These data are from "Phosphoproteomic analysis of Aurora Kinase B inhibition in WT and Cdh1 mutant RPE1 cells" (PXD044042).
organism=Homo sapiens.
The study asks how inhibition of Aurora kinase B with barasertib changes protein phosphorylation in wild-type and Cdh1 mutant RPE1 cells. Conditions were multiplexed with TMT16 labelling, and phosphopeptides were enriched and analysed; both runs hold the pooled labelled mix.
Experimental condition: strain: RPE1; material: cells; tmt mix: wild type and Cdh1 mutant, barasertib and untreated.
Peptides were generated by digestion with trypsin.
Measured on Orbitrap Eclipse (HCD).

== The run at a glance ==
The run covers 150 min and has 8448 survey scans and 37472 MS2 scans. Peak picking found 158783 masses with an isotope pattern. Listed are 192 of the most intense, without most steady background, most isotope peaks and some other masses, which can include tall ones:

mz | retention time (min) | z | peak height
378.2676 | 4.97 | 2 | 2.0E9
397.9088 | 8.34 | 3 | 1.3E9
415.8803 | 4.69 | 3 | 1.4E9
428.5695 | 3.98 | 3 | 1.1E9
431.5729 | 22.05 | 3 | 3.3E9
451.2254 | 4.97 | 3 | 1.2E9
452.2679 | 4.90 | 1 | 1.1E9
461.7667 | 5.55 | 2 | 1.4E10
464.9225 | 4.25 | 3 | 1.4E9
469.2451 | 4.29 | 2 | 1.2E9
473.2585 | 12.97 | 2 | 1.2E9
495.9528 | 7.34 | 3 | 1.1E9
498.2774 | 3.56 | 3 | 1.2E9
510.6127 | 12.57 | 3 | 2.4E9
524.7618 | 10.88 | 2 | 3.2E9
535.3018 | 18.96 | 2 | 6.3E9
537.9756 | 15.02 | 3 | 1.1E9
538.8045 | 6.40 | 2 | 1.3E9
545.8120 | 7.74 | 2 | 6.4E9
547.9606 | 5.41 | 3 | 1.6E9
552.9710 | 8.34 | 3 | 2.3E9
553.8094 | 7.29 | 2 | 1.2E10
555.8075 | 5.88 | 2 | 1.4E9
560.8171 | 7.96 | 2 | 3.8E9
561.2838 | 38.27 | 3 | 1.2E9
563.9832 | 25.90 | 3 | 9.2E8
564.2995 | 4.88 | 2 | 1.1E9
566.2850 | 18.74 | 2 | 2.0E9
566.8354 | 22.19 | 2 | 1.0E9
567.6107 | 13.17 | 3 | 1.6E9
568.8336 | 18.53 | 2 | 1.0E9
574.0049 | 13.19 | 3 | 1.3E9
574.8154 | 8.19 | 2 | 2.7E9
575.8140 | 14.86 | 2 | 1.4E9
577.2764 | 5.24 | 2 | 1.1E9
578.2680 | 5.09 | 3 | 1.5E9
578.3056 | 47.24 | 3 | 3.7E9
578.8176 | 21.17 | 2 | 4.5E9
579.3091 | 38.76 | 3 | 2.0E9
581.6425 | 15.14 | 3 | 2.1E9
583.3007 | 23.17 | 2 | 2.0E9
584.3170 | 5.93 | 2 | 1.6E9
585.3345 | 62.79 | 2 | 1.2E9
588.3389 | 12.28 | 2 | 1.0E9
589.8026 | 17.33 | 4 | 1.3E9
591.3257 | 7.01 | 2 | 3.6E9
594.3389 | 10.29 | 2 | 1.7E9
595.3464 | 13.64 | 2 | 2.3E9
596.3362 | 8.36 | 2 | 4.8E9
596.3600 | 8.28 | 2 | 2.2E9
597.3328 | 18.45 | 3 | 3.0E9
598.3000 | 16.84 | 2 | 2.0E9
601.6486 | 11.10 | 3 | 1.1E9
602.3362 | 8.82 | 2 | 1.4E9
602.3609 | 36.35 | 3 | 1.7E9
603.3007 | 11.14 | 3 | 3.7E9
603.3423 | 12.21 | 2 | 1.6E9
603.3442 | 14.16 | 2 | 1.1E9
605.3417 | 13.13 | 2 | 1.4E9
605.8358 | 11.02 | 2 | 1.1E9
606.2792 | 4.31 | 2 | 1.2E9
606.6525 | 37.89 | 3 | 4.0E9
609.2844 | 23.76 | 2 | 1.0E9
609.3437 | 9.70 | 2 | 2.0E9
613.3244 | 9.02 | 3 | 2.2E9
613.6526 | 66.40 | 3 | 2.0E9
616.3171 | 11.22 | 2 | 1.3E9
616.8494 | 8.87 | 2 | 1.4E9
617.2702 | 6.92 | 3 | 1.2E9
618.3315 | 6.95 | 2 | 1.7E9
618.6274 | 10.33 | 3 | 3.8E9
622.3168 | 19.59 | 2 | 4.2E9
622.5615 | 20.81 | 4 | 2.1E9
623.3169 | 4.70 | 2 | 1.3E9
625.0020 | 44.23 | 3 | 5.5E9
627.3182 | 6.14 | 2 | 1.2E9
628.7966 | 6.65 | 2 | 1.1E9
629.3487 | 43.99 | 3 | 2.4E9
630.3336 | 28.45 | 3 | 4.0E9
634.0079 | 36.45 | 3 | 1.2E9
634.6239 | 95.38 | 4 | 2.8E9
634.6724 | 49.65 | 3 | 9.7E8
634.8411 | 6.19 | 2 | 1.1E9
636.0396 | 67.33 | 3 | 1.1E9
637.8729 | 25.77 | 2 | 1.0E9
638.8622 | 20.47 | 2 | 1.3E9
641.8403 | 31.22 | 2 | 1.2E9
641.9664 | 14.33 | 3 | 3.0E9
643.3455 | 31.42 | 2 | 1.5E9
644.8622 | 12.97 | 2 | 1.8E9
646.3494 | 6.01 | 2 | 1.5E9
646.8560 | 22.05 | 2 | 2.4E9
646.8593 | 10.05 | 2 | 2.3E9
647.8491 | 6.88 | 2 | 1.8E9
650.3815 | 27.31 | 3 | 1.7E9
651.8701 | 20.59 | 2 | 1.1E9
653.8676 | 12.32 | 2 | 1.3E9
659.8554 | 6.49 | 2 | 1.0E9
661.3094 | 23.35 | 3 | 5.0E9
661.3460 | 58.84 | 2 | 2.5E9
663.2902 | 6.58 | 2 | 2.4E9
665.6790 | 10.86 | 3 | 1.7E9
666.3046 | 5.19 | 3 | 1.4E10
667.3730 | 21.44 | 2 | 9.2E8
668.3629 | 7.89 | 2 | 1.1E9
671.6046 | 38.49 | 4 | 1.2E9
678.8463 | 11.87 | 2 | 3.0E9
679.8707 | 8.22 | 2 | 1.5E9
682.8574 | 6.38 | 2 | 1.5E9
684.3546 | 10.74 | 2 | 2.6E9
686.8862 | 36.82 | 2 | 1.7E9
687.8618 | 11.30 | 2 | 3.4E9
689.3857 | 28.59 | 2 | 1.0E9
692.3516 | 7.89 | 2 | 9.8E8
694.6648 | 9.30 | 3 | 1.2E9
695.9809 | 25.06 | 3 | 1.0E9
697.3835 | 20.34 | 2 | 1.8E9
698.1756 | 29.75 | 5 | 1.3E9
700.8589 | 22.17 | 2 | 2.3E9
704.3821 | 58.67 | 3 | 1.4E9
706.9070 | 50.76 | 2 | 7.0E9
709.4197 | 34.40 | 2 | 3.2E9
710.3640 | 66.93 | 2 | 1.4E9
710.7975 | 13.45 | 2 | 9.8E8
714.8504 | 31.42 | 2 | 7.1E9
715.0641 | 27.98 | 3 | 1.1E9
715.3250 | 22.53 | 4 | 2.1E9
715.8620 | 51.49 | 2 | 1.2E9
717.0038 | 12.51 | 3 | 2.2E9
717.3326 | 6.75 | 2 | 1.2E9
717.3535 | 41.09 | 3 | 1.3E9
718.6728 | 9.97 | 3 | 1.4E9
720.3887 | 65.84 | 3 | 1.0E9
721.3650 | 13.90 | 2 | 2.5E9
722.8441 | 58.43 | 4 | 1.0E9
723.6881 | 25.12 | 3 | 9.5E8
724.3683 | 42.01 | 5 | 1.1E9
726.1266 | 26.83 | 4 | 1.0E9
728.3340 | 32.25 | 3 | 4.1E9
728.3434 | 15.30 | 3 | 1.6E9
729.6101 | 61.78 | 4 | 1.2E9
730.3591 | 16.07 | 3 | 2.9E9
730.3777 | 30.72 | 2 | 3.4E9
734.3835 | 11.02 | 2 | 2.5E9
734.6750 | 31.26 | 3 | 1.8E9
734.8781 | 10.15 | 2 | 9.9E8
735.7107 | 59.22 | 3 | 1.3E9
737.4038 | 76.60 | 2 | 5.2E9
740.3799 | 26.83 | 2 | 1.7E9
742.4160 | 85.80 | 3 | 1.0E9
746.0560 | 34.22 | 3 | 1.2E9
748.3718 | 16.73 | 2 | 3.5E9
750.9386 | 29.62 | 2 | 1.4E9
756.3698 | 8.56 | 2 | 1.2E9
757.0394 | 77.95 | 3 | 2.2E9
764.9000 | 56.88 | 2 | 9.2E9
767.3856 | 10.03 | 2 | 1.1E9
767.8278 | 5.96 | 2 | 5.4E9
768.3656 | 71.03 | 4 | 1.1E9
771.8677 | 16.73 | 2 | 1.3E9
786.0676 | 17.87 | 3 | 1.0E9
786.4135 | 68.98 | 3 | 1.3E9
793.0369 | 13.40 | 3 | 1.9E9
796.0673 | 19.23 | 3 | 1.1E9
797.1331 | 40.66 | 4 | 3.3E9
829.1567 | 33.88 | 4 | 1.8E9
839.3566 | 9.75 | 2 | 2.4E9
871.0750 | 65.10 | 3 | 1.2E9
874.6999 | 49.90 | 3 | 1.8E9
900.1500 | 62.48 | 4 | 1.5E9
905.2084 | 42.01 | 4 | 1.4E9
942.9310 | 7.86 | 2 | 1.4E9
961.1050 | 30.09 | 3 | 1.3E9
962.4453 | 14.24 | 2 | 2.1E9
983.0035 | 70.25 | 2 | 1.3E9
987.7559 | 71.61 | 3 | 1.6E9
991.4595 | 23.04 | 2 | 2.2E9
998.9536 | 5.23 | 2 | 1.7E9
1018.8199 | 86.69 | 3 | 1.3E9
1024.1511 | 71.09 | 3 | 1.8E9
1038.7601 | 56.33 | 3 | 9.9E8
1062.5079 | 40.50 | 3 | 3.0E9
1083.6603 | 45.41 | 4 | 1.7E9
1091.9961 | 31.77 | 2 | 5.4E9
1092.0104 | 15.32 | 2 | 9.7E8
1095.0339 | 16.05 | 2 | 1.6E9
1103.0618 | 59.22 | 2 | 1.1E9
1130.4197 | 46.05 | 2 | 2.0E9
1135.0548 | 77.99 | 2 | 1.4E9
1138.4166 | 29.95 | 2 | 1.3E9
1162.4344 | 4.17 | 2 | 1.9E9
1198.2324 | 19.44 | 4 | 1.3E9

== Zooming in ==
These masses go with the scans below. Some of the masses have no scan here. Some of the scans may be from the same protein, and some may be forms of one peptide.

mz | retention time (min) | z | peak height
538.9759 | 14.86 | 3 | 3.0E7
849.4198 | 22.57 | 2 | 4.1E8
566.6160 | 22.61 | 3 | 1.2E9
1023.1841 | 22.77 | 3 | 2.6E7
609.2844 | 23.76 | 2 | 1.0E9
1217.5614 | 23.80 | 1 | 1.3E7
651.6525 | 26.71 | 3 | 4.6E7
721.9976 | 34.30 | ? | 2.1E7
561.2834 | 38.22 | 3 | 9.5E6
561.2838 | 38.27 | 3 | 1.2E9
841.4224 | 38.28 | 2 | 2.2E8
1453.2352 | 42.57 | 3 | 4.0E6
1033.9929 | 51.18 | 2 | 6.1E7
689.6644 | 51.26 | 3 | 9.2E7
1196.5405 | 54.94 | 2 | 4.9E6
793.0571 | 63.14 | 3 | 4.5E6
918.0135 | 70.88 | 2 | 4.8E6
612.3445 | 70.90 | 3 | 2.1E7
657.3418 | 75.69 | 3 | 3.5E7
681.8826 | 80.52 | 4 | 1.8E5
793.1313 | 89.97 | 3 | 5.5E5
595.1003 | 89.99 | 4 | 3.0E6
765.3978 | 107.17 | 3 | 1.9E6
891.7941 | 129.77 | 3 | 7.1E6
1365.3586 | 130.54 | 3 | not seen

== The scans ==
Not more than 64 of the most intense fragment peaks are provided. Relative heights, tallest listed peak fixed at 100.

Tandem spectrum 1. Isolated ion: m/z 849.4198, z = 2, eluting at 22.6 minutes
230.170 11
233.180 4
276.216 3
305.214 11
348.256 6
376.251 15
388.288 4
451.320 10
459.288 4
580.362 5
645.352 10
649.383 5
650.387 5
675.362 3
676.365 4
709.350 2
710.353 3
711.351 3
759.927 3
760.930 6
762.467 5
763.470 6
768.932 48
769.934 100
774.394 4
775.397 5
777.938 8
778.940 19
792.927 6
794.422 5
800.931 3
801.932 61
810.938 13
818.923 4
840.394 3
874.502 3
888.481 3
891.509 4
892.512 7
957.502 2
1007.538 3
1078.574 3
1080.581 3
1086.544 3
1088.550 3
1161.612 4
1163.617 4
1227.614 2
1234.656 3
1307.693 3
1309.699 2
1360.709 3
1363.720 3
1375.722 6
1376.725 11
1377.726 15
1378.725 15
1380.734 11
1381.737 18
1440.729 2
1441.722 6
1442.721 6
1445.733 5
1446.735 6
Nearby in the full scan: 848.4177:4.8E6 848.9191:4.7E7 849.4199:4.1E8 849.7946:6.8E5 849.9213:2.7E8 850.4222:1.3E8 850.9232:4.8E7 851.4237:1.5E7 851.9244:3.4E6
Ranking: {"(tmtpro)-AM(ox)ADELS(ph)EK(tmtpro)": 0.90}
From: Caveolin-1 (CAV1, Q03135)
Interpreted peaks: y1 = 451.320; y2 = 580.362; b1 = 376.251; b4 = 709.350; y3-H3PO4 = 649.383; y4-H3PO4 = 762.467; y5-H3PO4 = 891.509; b2-CH4SO = 459.288; b4-CH4SO = 645.352; b5-CH4SO = 774.394; a1 = 348.256; tag ion = 305.214

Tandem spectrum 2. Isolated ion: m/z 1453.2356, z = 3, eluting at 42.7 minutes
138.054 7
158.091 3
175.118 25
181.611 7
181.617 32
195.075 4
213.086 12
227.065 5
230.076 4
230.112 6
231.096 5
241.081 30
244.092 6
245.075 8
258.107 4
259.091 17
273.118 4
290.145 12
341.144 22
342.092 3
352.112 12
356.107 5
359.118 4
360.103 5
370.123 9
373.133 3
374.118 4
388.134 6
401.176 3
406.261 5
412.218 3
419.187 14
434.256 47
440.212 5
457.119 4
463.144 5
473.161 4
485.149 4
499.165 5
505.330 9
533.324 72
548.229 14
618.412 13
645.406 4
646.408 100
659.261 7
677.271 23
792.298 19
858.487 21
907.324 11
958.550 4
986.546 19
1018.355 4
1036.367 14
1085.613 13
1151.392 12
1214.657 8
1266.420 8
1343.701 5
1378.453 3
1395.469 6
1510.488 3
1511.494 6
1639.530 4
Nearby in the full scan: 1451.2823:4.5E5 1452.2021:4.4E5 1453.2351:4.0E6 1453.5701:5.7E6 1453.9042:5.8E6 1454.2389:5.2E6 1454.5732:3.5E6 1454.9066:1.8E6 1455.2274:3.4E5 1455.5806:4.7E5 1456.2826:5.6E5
Ranking: {"(tmtpro)-EVLPDQVEEEEENDDQEEEEEDEDDEDDEEEDR": 0.99}
From: Ribosomal biogenesis protein LAS1L (LAS1L, Q9Y4W2)
Interpreted peaks: y1 = 175.118; y2 = 290.145; y3 = 419.187; y4 = 548.229; y5 = 677.271; y6 = 792.298; y7 = 907.324; y8 = 1036.367; y9 = 1151.392; y10 = 1266.420; y11 = 1395.469; y12 = 1510.488; y13 = 1639.530; b1 = 434.256; b2 = 533.324; b3 = 646.408; b5 = 858.487; b6 = 986.546; b7 = 1085.613; b8 = 1214.657; b9 = 1343.701; y1-NH3 = 158.091; y2-NH3 = 273.118; y3-H2O = 401.176; y5-H2O = 659.261; y8-H2O = 1018.355; a1 = 406.261; a2 = 505.330; a3 = 618.412; a6 = 958.550; internal PD = 213.086; internal ED-H2O = 227.065; internal ND = 230.076; internal QE-CO = 230.112; internal EE-CO = 231.096; internal EE-H2O = 241.081; internal DQ = 244.092; internal ED = 245.075; internal QE = 258.107; internal EE = 259.091; internal PDQ = 341.144; internal DED-H2O = 342.092; internal EED-H2O = 356.107; internal END = 359.118; internal DED = 360.103; internal EEE-H2O = 370.123; internal EEN = 373.133; internal EED = 374.118; internal EEE = 388.134; internal PDQV = 440.212; internal NDDQ = 473.161; y12 isotope = 1511.494

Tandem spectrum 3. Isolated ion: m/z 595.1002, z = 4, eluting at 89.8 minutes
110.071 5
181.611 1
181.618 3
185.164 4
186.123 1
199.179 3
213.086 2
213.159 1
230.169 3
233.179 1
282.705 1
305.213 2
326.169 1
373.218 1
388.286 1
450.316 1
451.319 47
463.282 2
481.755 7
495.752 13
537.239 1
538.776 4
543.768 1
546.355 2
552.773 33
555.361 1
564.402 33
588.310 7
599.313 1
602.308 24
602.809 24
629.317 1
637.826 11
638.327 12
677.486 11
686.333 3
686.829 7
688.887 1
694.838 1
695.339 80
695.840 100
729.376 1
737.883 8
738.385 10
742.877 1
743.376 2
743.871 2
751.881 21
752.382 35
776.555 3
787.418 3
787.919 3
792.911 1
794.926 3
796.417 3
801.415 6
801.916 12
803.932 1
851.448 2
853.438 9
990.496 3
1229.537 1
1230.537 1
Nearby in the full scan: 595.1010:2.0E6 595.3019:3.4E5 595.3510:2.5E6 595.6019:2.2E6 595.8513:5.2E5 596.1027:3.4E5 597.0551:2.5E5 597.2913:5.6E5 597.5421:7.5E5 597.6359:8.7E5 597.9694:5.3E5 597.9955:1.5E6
Ranking: {"(tmtpro)-GTMTTGHNVADLVVILK(tmtpro)": 0.99}
From: Interleukin enhancer-binding factor 2 (ILF2, Q12905)
Interpreted peaks: y1 = 451.319; y2 = 564.402; y2++ = 282.705; y3 = 677.486; y4 = 776.555; b2 = 463.282; b5 = 796.417; b6 = 853.438; b7 = 990.496; b7++ = 495.752; b8++ = 552.773; b9++ = 602.308; b10++ = 637.826; b11++ = 695.339; b12++ = 751.881; b13++ = 801.415; b8-H2O++ = 543.768; b10-NH3++ = 629.317; b11-H2O++ = 686.333; b11-NH3++ = 686.829; b12-H2O++ = 742.877; internal LV-CO = 185.164; internal LV = 213.159; imm. H = 110.071; tag ion = 305.213; b9++ isotope = 602.809; b10++ isotope = 638.327; b11++ isotope = 695.840; b12-H2O++ isotope = 743.376; b12-H2O++ 2nd isotope = 743.871; b12++ isotope = 752.382

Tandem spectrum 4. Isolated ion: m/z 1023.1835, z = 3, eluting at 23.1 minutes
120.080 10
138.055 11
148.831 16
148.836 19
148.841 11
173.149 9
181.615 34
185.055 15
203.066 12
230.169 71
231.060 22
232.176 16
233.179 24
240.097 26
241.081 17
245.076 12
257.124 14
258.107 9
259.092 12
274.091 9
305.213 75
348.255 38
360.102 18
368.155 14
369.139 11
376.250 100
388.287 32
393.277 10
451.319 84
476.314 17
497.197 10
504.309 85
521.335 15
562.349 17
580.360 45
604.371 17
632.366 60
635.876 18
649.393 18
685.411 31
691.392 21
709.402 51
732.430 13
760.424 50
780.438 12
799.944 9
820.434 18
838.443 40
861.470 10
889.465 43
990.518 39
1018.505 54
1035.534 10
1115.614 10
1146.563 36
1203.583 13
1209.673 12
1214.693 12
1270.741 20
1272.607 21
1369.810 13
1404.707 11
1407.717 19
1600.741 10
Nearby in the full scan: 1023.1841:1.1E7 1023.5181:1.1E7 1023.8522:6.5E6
Ranking: {"(tmtpro)-AQQQEEQGS(ph)VNDVK(tmtpro)EEEK(tmtpro)": 0.99}
From: Ribosomal biogenesis protein LAS1L (LAS1L, Q9Y4W2)
Interpreted peaks: y1 = 451.319; y2 = 580.360; y3 = 709.402; y4 = 838.443; y5 = 1270.741; y5++ = 635.876; y6 = 1369.810; y6++ = 685.411; y8++ = 799.944; b1 = 376.250; b2 = 504.309; b3 = 632.366; b4 = 760.424; b5 = 889.465; b6 = 1018.505; b7 = 1146.563; b8 = 1203.583; y2-H2O = 562.349; y3-H2O = 691.392; y4-H2O = 820.434; b9-H3PO4 = 1272.607; b12-H3PO4 = 1600.741; a1 = 348.255; a2 = 476.314; a3 = 604.371; a4 = 732.430; a5 = 861.470; precursor-H3PO4+++ = 990.518; internal QE-H2O = 240.097; internal EE-H2O = 241.081; internal QQ = 257.124; internal QE = 258.107; internal EE = 259.092; tag ion = 305.213

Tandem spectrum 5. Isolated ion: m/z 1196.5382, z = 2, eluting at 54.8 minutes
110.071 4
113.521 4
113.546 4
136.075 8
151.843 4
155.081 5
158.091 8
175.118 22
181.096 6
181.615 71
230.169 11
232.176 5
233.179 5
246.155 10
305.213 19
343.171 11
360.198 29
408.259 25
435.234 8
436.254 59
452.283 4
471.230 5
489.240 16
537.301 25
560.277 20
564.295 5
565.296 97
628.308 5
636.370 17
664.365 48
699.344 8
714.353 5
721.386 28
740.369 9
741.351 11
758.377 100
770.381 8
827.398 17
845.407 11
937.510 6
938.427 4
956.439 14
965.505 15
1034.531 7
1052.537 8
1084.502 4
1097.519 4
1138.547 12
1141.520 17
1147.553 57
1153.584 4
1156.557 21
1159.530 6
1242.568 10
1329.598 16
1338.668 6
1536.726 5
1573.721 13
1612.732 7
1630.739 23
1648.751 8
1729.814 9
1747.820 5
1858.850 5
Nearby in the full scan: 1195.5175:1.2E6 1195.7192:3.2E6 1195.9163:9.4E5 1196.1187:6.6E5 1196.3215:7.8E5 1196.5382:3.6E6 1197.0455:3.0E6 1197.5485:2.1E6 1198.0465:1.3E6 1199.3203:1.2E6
Ranking: {"(tmtpro)-MEVGPFSTGQES(ph)PTAENAR": 0.90}
From: Ribosomal biogenesis protein LAS1L (LAS1L, Q9Y4W2)
Interpreted peaks: y1 = 175.118; y2 = 246.155; y3 = 360.198; y4 = 489.240; y5 = 560.277; y7 = 758.377; b1 = 436.254; b2 = 565.296; b3 = 664.365; b4 = 721.386; b6 = 965.505; b7 = 1052.537; b8 = 1153.584; b10 = 1338.668; y1-NH3 = 158.091; y3-NH3 = 343.171; y4-H2O = 471.230; y7-H2O = 740.369; y7-NH3 = 741.351; y8-H3PO4 = 827.398; y9-H3PO4 = 956.439; y10-H3PO4 = 1084.502; y11-H3PO4 = 1141.520; y12-H3PO4 = 1242.568; y13-H3PO4 = 1329.598; y15-H3PO4 = 1573.721; y16-H3PO4 = 1630.739; y17-H3PO4 = 1729.814; y18-H3PO4 = 1858.850; b7-H2O = 1034.531; b12-H3PO4 = 1536.726; a1 = 408.259; a2 = 537.301; a3 = 636.370; a6 = 937.510; precursor-H3PO4++ = 1147.553; internal GP = 155.081; tag ion = 305.213

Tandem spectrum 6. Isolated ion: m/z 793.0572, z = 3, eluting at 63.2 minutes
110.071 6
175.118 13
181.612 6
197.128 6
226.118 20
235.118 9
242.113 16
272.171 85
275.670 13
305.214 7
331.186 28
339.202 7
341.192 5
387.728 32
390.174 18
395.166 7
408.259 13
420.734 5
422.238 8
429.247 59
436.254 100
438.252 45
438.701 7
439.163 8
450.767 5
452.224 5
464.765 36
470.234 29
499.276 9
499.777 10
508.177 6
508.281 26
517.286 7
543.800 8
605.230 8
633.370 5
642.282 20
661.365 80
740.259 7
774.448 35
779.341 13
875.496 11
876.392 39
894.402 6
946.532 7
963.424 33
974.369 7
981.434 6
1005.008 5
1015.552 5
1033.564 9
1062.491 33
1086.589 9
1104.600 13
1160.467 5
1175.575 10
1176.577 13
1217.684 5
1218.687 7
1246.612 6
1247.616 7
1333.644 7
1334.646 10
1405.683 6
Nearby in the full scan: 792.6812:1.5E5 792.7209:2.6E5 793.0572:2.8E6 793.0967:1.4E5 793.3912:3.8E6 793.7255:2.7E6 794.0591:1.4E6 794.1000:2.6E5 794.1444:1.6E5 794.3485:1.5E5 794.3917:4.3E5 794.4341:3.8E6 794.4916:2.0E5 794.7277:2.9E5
Ranking: {"(tmtpro)-MPQLTASAIVSPHGDES(ph)PR": 0.99}
From: TAF6-like RNA polymerase II p300/CBP-associated factor-associated factor 65 kDa subunit 6L (TAF6L, Q9Y6J9)
Interpreted peaks: y1 = 175.118; y2 = 272.171; y6 = 740.259; y8 = 974.369; y10 = 1160.467; b1 = 436.254; b3 = 661.365; b4 = 774.448; b5 = 875.496; b6 = 946.532; b7 = 1033.564; b8 = 1104.600; b9 = 1217.684; y3-H3PO4 = 341.192; y4-H3PO4 = 470.234; y6-H3PO4 = 642.282; y7-H3PO4 = 779.341; y7-H3PO4++ = 390.174; y8-H3PO4 = 876.392; y8-H3PO4++ = 438.701; y9-H3PO4 = 963.424; y10-H3PO4 = 1062.491; y11-H3PO4 = 1175.575; y12-H3PO4 = 1246.612; y13-H3PO4 = 1333.644; b7-H2O = 1015.552; b8-H2O = 1086.589; a1 = 408.259; a3 = 633.370; internal PQ = 226.118; internal PH = 235.118; internal PQL = 339.202; imm. H = 110.071; tag ion = 305.214; y11-H3PO4 isotope = 1176.577; b9 isotope = 1218.687; y12-H3PO4 isotope = 1247.616; y13-H3PO4 isotope = 1334.646

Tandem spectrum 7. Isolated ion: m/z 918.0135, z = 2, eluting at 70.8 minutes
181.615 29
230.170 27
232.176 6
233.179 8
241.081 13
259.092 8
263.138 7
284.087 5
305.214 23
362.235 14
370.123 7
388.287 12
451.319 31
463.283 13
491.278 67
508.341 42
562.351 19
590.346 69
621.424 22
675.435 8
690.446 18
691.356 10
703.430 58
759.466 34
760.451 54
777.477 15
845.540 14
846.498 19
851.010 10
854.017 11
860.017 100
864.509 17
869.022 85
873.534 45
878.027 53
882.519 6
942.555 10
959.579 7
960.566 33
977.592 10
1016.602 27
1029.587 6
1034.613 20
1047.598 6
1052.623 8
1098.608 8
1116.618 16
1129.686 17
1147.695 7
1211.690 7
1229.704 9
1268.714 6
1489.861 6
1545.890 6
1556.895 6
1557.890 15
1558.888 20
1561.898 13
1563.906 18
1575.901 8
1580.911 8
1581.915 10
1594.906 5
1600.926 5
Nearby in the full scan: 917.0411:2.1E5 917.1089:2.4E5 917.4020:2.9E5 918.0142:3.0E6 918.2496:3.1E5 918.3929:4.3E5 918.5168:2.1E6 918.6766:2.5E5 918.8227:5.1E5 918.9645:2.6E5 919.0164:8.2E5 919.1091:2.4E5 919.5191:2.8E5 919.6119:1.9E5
Ranking: {"(tmtpro)-GEVLGLSSS(ph)LGK(tmtpro)": 0.98}
From: BLOC-3 complex member HPS4 (HPS4, Q9NQG7)
Interpreted peaks: y1 = 451.319; y2 = 508.341; y3 = 621.424; b1 = 362.235; b2 = 491.278; b3 = 590.346; b4 = 703.430; b5 = 760.451; b6 = 873.534; b7 = 960.566; b8 = 1047.598; y4-H3PO4 = 690.446; y5-H3PO4 = 777.477; y6-H3PO4 = 864.509; y7-H3PO4 = 977.592; y8-H3PO4 = 1034.613; y9-H3PO4 = 1147.695; b7-H2O = 942.555; b8-H2O = 1029.587; b9-H3PO4 = 1116.618; b10-H3PO4 = 1229.704; a2 = 463.283; a3 = 562.351; a4 = 675.435; a6 = 845.540; precursor-H3PO4++ = 869.022; tag ion = 305.214

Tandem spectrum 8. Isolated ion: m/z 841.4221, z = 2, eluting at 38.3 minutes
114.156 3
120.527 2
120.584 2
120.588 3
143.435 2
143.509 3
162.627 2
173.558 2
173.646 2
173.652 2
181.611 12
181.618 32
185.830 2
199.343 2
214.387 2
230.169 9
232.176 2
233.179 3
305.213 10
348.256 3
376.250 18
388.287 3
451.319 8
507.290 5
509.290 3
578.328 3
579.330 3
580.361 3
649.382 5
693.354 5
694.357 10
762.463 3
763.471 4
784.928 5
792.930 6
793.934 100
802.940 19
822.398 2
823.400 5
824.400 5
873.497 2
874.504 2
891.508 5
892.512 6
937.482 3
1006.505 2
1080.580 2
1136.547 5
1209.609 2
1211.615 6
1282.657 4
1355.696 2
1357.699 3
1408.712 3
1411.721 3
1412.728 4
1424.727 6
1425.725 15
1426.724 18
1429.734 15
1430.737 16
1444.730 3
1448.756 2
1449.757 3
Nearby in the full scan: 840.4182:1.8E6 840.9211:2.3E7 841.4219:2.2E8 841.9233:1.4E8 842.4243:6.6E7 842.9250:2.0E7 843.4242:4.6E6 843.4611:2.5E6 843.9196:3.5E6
Relative to scan 1, the neutral mass is about 16.00 Da lighter. Recurring here: scan 1's b1, y1 and y2. Shifted by that mass: that scan's b4 to 693.354.
Ranking: {"(tmtpro)-AMADELS(ph)EK(tmtpro)": 0.90}
From: Caveolin-1 (CAV1, Q03135)
Interpreted peaks: y1 = 451.319; y2 = 580.361; b1 = 376.250; b2 = 507.290; b3 = 578.328; b4 = 693.354; b5 = 822.398; y3-H3PO4 = 649.382; y4-H3PO4 = 762.463; y5-H3PO4 = 891.508; a1 = 348.256; tag ion = 305.213

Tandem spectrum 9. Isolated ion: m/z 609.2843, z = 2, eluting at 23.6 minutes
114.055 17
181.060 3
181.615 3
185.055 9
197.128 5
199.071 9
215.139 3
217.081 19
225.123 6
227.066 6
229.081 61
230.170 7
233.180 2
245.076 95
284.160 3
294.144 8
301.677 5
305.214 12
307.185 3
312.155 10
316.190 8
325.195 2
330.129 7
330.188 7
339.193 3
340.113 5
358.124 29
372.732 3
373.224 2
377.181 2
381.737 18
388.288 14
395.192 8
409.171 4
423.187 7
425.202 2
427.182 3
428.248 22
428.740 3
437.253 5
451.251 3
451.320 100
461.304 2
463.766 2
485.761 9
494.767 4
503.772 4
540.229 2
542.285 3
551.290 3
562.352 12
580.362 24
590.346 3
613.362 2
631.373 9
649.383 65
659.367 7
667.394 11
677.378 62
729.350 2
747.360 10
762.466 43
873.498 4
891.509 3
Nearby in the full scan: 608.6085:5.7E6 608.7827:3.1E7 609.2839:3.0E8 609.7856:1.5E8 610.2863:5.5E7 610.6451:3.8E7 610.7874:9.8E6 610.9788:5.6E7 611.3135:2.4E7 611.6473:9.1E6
Compared with scan 8, this peptide measures about 464.28 Da lighter. Recurring here: scan 8's y1 and y2. Moved by the same mass: that scan's b3 to 114.055 (b1 here), b4 to 229.081 (b2 here), b5 to 358.124 (b3 here).
Ranking: {"(ac)-ADELS(ph)EK(tmtpro)": 0.99}
From: Caveolin-1 (CAV1, Q03135)
Interpreted peaks: y1 = 451.320; y2 = 580.362; y3 = 747.360; b1 = 114.055; b2 = 229.081; b3 = 358.124; y2-H2O = 562.352; y3-H3PO4 = 649.383; y3-H2O = 729.350; y4-H3PO4 = 762.466; y4-H3PO4++ = 381.737; y5-H3PO4 = 891.509; y6-H3PO4++ = 503.772; b3-H2O = 340.113; b5-H3PO4 = 540.229; a3 = 330.129; internal DE-CO = 217.081; internal DE-H2O = 227.066; internal DE = 245.076; tag ion = 305.214

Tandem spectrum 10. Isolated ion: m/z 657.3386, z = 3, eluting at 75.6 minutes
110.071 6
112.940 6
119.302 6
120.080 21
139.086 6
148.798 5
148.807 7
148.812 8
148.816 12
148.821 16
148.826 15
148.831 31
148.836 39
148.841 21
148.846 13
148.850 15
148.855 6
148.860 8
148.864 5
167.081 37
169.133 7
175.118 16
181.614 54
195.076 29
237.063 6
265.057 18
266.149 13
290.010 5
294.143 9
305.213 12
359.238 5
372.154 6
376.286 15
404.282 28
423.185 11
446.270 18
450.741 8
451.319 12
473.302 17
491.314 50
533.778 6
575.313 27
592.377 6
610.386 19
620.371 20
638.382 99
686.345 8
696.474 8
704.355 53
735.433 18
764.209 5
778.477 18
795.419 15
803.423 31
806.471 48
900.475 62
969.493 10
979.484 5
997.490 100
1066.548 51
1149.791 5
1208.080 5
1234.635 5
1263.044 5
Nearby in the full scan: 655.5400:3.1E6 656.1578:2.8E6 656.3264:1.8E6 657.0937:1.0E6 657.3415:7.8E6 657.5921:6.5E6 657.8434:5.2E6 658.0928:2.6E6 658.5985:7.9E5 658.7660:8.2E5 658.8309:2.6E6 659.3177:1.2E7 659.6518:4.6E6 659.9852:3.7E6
Ranking: {"(tmtpro)-VSFPAPS(ph)PVEESALR": 0.99}
From: WD repeat-containing protein 62 (WDR62, O43379)
Interpreted peaks: y1 = 175.118; y3 = 359.238; y4 = 446.270; y5 = 575.313; y6 = 704.355; y7 = 803.423; y8 = 900.475; y8++ = 450.741; b1 = 404.282; b2 = 491.314; b3 = 638.382; b4 = 735.433; b5 = 806.471; y6-H2O = 686.345; y9-H3PO4 = 969.493; y10-H3PO4 = 1066.548; y10-H3PO4++ = 533.778; y12-H3PO4 = 1234.635; b2-H2O = 473.302; b3-H2O = 620.371; a1 = 376.286; a3 = 610.386; a5 = 778.477; internal PS(ph)-CO = 237.063; internal PS(ph) = 265.057; internal PAP = 266.149; imm. F = 120.080; tag ion = 305.213

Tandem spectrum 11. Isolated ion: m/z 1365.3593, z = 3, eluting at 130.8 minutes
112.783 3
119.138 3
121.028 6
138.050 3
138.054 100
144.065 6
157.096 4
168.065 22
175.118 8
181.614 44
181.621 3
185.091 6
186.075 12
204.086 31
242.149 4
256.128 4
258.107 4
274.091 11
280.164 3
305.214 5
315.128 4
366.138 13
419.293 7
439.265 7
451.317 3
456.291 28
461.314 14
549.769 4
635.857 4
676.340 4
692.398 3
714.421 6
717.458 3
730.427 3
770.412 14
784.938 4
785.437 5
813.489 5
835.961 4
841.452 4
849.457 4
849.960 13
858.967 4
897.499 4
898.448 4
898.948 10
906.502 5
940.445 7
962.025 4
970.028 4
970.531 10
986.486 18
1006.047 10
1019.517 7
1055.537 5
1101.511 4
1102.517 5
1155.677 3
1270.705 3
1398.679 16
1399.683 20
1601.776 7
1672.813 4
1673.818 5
Ranking: {"(tmtpro)-RPSSVGELAS(ph)LGQELQAITTATTPSLDSEGQEPALR": 0.35, "(tmtpro)-RPSS(ph)VGELASLGQELQAITTATTPSLDSEGQEPALR": 0.30, "(tmtpro)-RPS(ph)SVGELASLGQELQAITTATTPSLDSEGQEPALR": 0.20}
From: WD repeat-containing protein 62 (WDR62, O43379)
Interpreted peaks (first sequence): y1 = 175.118; y4 = 456.291; y7 = 770.412; y9 = 986.486; y10 = 1101.511; y13 = 1398.679; b1 = 461.314; b14++ = 898.448; y4-NH3 = 439.265; y32-H2O++ = 1672.813; b4-H2O = 714.421; b5-H2O = 813.489; b10-H3PO4 = 1270.705; b10-H3PO4++ = 635.857; b11-H3PO4++ = 692.398; b13-H3PO4++ = 784.938; b14-H3PO4++ = 849.457; b16-H3PO4++ = 970.028; internal GQE = 315.128; tag ion = 305.214; b13-H3PO4++ isotope = 785.437; y10 isotope = 1102.517; y13 isotope = 1399.683

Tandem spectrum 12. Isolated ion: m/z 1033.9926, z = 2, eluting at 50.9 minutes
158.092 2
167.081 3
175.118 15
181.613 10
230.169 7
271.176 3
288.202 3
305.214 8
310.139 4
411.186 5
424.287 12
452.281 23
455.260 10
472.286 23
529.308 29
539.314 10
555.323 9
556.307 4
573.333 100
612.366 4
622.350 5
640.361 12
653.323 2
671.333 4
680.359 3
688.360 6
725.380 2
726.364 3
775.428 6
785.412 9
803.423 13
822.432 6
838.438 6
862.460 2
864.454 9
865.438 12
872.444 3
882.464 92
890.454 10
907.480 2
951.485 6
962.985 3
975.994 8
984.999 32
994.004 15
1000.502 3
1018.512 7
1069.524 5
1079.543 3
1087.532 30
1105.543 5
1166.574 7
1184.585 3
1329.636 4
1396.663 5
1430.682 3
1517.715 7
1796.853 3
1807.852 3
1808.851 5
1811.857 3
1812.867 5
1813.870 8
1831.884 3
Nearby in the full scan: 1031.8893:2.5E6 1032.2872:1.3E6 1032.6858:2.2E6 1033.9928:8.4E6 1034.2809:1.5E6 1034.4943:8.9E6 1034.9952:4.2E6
Ranking: {"(tmtpro)-FSTYSQS(ph)PPDTPSLR": 0.99}
From: Rho family-interacting cell polarization regulator 1 (RIPOR1, Q6ZS17)
Interpreted peaks: y1 = 175.118; y2 = 288.202; y4 = 472.286; y5 = 573.333; y6 = 688.360; y7 = 785.412; y8 = 882.464; b1 = 452.281; b2 = 539.314; b3 = 640.361; b4 = 803.423; b5 = 890.454; b6 = 1018.512; y1-NH3 = 158.092; y2-NH3 = 271.176; y4-NH3 = 455.260; y5-H2O = 555.323; y5-NH3 = 556.307; y6-NH3 = 671.333; y8-H2O = 864.454; y8-NH3 = 865.438; y9-H3PO4 = 951.485; y10-H3PO4 = 1079.543; y11-H3PO4 = 1166.574; y12-H3PO4 = 1329.636; y13-H3PO4 = 1430.682; y14-H3PO4 = 1517.715; b3-H2O = 622.350; b5-H2O = 872.444; b6-H2O = 1000.502; b7-H3PO4 = 1087.532; b8-H3PO4 = 1184.585; b10-H3PO4 = 1396.663; a1 = 424.287; a3 = 612.366; a4 = 775.428; a5 = 862.460; precursor-H3PO4++ = 984.999; internal PPD = 310.139; internal PPDT = 411.186; tag ion = 305.214

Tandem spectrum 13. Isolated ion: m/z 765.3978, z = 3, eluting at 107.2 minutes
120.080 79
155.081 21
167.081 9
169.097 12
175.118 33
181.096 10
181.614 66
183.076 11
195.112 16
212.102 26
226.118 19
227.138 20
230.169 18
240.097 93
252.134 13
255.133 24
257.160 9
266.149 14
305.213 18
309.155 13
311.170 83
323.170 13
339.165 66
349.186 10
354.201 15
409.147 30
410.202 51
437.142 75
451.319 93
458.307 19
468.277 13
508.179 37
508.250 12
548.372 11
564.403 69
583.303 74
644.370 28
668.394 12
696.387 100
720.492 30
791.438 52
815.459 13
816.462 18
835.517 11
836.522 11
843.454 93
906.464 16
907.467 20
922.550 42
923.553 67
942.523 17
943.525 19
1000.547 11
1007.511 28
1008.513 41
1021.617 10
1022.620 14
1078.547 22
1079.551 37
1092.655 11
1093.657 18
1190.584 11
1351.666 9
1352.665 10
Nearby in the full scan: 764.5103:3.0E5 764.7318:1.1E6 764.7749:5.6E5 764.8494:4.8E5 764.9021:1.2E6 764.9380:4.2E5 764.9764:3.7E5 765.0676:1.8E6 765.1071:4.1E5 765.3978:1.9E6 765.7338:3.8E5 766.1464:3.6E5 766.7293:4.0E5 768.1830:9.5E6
Ranking: no reliable match

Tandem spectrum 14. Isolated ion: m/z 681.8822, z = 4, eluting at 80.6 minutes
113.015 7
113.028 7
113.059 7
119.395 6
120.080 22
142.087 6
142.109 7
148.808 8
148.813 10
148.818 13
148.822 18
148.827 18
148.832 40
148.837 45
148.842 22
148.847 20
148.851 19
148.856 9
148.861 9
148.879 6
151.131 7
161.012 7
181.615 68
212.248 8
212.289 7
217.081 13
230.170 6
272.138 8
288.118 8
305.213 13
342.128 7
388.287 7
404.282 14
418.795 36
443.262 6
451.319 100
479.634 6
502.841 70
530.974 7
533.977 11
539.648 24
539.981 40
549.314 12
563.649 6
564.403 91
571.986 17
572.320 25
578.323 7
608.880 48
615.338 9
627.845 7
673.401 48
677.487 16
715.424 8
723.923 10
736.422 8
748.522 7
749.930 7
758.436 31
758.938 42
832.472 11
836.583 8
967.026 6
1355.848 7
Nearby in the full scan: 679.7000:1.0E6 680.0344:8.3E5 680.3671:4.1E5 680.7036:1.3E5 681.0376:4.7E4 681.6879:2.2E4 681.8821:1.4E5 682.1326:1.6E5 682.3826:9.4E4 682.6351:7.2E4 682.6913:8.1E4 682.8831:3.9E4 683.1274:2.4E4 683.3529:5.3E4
Ranking: {"(tmtpro)-VK(tmtpro)PAPDETS(ph)FSEALLK(tmtpro)": 0.80, "(tmtpro)-VK(tmtpro)PAPDET(ph)SFSEALLK(tmtpro)": 0.10, "(tmtpro)-VK(tmtpro)PAPDETSFS(ph)EALLK(tmtpro)": 0.10}
From: Interleukin enhancer-binding factor 2 (ILF2, Q12905)
Interpreted peaks (first sequence): y1 = 451.319; y2 = 564.403; y3 = 677.487; y4 = 748.522; b1 = 404.282; b2 = 836.583; b2++ = 418.795; b4++ = 502.841; b6++ = 608.880; b7++ = 673.401; b8++ = 723.923; b9-H3PO4++ = 758.436; internal SE = 217.081; internal SEA = 288.118; internal PDE = 342.128; imm. F = 120.080; tag ion = 305.213; b9-H3PO4++ isotope = 758.938

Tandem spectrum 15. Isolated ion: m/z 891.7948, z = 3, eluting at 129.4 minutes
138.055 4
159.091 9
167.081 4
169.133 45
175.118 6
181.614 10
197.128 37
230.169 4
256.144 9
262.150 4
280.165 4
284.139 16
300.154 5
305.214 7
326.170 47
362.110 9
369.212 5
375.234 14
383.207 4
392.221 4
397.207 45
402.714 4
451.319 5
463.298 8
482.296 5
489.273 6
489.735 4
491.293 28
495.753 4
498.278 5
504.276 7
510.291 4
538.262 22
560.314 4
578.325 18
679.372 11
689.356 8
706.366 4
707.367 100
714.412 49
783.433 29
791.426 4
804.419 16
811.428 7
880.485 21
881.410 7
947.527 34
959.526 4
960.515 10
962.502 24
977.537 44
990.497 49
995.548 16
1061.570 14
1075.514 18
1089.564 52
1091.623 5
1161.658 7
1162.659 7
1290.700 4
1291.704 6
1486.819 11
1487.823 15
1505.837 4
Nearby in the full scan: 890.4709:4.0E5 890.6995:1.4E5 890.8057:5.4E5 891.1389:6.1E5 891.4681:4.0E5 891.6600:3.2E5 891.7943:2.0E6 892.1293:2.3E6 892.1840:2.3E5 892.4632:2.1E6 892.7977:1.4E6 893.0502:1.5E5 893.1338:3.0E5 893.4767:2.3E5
Ranking: {"(tmtpro)-WSEPWVPVEALPPS(ph)PLELSR": 0.99}
From: WD repeat-containing protein 62 (WDR62, O43379)
Interpreted peaks: y1 = 175.118; y2 = 262.150; y3 = 375.234; y4 = 504.276; y6 = 714.412; y7 = 881.410; y8++ = 489.735; y9 = 1075.514; y9++ = 538.262; b1 = 491.293; b2 = 578.325; b3 = 707.367; b4 = 804.419; b5 = 990.497; b6 = 1089.564; y7-H3PO4 = 783.433; y7-H3PO4++ = 392.221; y8-H3PO4 = 880.485; y9-H3PO4 = 977.537; y9-H3PO4++ = 489.273; y11-H3PO4 = 1161.658; y12-H3PO4 = 1290.700; y14-H3PO4 = 1486.819; b2-H2O = 560.314; b3-H2O = 689.356; a1 = 463.298; a3 = 679.372; a5 = 962.502; a6 = 1061.570; internal VP-CO = 169.133; internal VP = 197.128; internal PW-CO = 256.144; internal PW = 284.139; internal VEA = 300.154; internal PVE = 326.170; internal PPS(ph) = 362.110; internal PWV = 383.207; internal PVEA = 397.207; internal PVEAL = 510.291; imm. W = 159.091; tag ion = 305.214; y11-H3PO4 isotope = 1162.659; y12-H3PO4 isotope = 1291.704; y14-H3PO4 isotope = 1487.823

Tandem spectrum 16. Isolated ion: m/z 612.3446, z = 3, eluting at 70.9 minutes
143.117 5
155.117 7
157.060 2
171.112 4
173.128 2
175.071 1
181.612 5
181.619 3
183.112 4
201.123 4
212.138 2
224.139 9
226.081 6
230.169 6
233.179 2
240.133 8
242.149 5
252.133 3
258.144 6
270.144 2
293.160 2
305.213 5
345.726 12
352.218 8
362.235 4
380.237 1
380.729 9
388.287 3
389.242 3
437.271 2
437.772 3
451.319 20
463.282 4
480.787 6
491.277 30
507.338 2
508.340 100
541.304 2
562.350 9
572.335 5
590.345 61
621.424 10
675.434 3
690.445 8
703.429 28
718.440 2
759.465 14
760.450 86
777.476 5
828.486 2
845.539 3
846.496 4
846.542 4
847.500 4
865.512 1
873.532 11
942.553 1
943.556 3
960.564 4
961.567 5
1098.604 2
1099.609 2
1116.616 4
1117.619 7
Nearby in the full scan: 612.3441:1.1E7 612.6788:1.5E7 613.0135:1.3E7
Same neutral mass as scan 7, at another charge and at about the same time. Recurring here: scan 7's b3, b4, b5, b6, b7, y1, y2 and y3.
Ranking: {"(tmtpro)-GEVLGLSSS(ph)LGK(tmtpro)": 0.90, "(tmtpro)-GEVLGLSS(ph)SLGK(tmtpro)": 0.05}
From: BLOC-3 complex member HPS4 (HPS4, Q9NQG7)
Interpreted peaks (first sequence): y1 = 451.319; y2 = 508.340; y3 = 621.424; b1 = 362.235; b2 = 491.277; b3 = 590.345; b4 = 703.429; b5 = 760.450; b6 = 873.532; b7 = 960.564; y4-H3PO4 = 690.445; y4-H3PO4++ = 345.726; y5-H3PO4 = 777.476; y5-H3PO4++ = 389.242; b3-H2O = 572.335; b7-H2O = 942.553; b9-H3PO4 = 1116.616; a2 = 463.282; a3 = 562.350; a4 = 675.434; a6 = 845.539; internal LG-CO = 143.117; internal SS-H2O = 157.060; internal LG = 171.112; internal LS-CO = 173.128; internal SS = 175.071; internal LS-H2O = 183.112; internal LS = 201.123; internal GLS-H2O = 240.133; internal GLS = 258.144; tag ion = 305.213; a6 isotope = 846.542

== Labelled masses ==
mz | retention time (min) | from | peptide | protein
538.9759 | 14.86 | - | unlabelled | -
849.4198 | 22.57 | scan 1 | (tmtpro)-AM(ox)ADELS(ph)EK(tmtpro) | CAV1
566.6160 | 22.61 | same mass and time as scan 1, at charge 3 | (tmtpro)-AM(ox)ADELS(ph)EK(tmtpro) | CAV1
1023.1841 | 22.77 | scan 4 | (tmtpro)-AQQQEEQGS(ph)VNDVK(tmtpro)EEEK(tmtpro) | LAS1L
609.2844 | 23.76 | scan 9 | (ac)-ADELS(ph)EK(tmtpro) | CAV1
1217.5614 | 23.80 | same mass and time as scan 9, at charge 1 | (ac)-ADELS(ph)EK(tmtpro) | CAV1
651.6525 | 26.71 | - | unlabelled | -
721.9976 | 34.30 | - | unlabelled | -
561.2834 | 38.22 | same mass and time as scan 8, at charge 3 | (tmtpro)-AMADELS(ph)EK(tmtpro) | CAV1
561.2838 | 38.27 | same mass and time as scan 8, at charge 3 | (tmtpro)-AMADELS(ph)EK(tmtpro) | CAV1
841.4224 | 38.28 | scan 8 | (tmtpro)-AMADELS(ph)EK(tmtpro) | CAV1
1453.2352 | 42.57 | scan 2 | (tmtpro)-EVLPDQVEEEEENDDQEEEEEDEDDEDDEEEDR | LAS1L
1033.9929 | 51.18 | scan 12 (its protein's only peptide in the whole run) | (tmtpro)-FSTYSQS(ph)PPDTPSLR | RIPOR1 (rests on one peptide)
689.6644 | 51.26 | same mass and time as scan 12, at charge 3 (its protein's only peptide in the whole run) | (tmtpro)-FSTYSQS(ph)PPDTPSLR | RIPOR1 (rests on one peptide)
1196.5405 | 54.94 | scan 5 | (tmtpro)-MEVGPFSTGQES(ph)PTAENAR | LAS1L
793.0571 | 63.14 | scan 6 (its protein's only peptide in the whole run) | (tmtpro)-MPQLTASAIVSPHGDES(ph)PR | TAF6L (rests on one peptide)
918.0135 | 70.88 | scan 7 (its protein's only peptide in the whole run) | (tmtpro)-GEVLGLSSS(ph)LGK(tmtpro) | HPS4 (rests on one peptide)
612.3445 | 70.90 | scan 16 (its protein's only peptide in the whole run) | (tmtpro)-GEVLGLSSS(ph)LGK(tmtpro) (site uncertain) | HPS4 (rests on one peptide)
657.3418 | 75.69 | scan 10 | (tmtpro)-VSFPAPS(ph)PVEESALR | WDR62
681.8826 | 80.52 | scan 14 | (tmtpro)-VK(tmtpro)PAPDETS(ph)FSEALLK(tmtpro) (site uncertain) | ILF2
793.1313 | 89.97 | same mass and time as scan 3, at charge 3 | (tmtpro)-GTMTTGHNVADLVVILK(tmtpro) | ILF2
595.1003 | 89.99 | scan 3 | (tmtpro)-GTMTTGHNVADLVVILK(tmtpro) | ILF2
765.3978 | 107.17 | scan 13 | unlabelled | -
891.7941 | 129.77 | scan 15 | (tmtpro)-WSEPWVPVEALPPS(ph)PLELSR | WDR62
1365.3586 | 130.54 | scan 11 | (tmtpro)-RPSSVGELAS(ph)LGQELQAITTATTPSLDSEGQEPALR (site uncertain) | WDR62

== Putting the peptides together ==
- Scans 1, 8 and 9: 2 peptides of Caveolin-1 (CAV1, Q03135). These scans cover residues 31-39 of its 178 residues.
- Scans 2, 4 and 5: 3 peptides of Ribosomal biogenesis protein LAS1L (LAS1L, Q9Y4W2). These scans cover residues 552-569 and 573-624 of its 734 residues.
- Scans 3 and 14: 2 peptides of Interleukin enhancer-binding factor 2 (ILF2, Q12905). These scans cover residues 44-59 and 111-127 of its 390 residues.
- Scans 10, 11 and 15: 3 peptides of WD repeat-containing protein 62 (WDR62, O43379). These scans cover residues 1246-1281, 1319-1333 and 1392-1411 of its 1518 residues.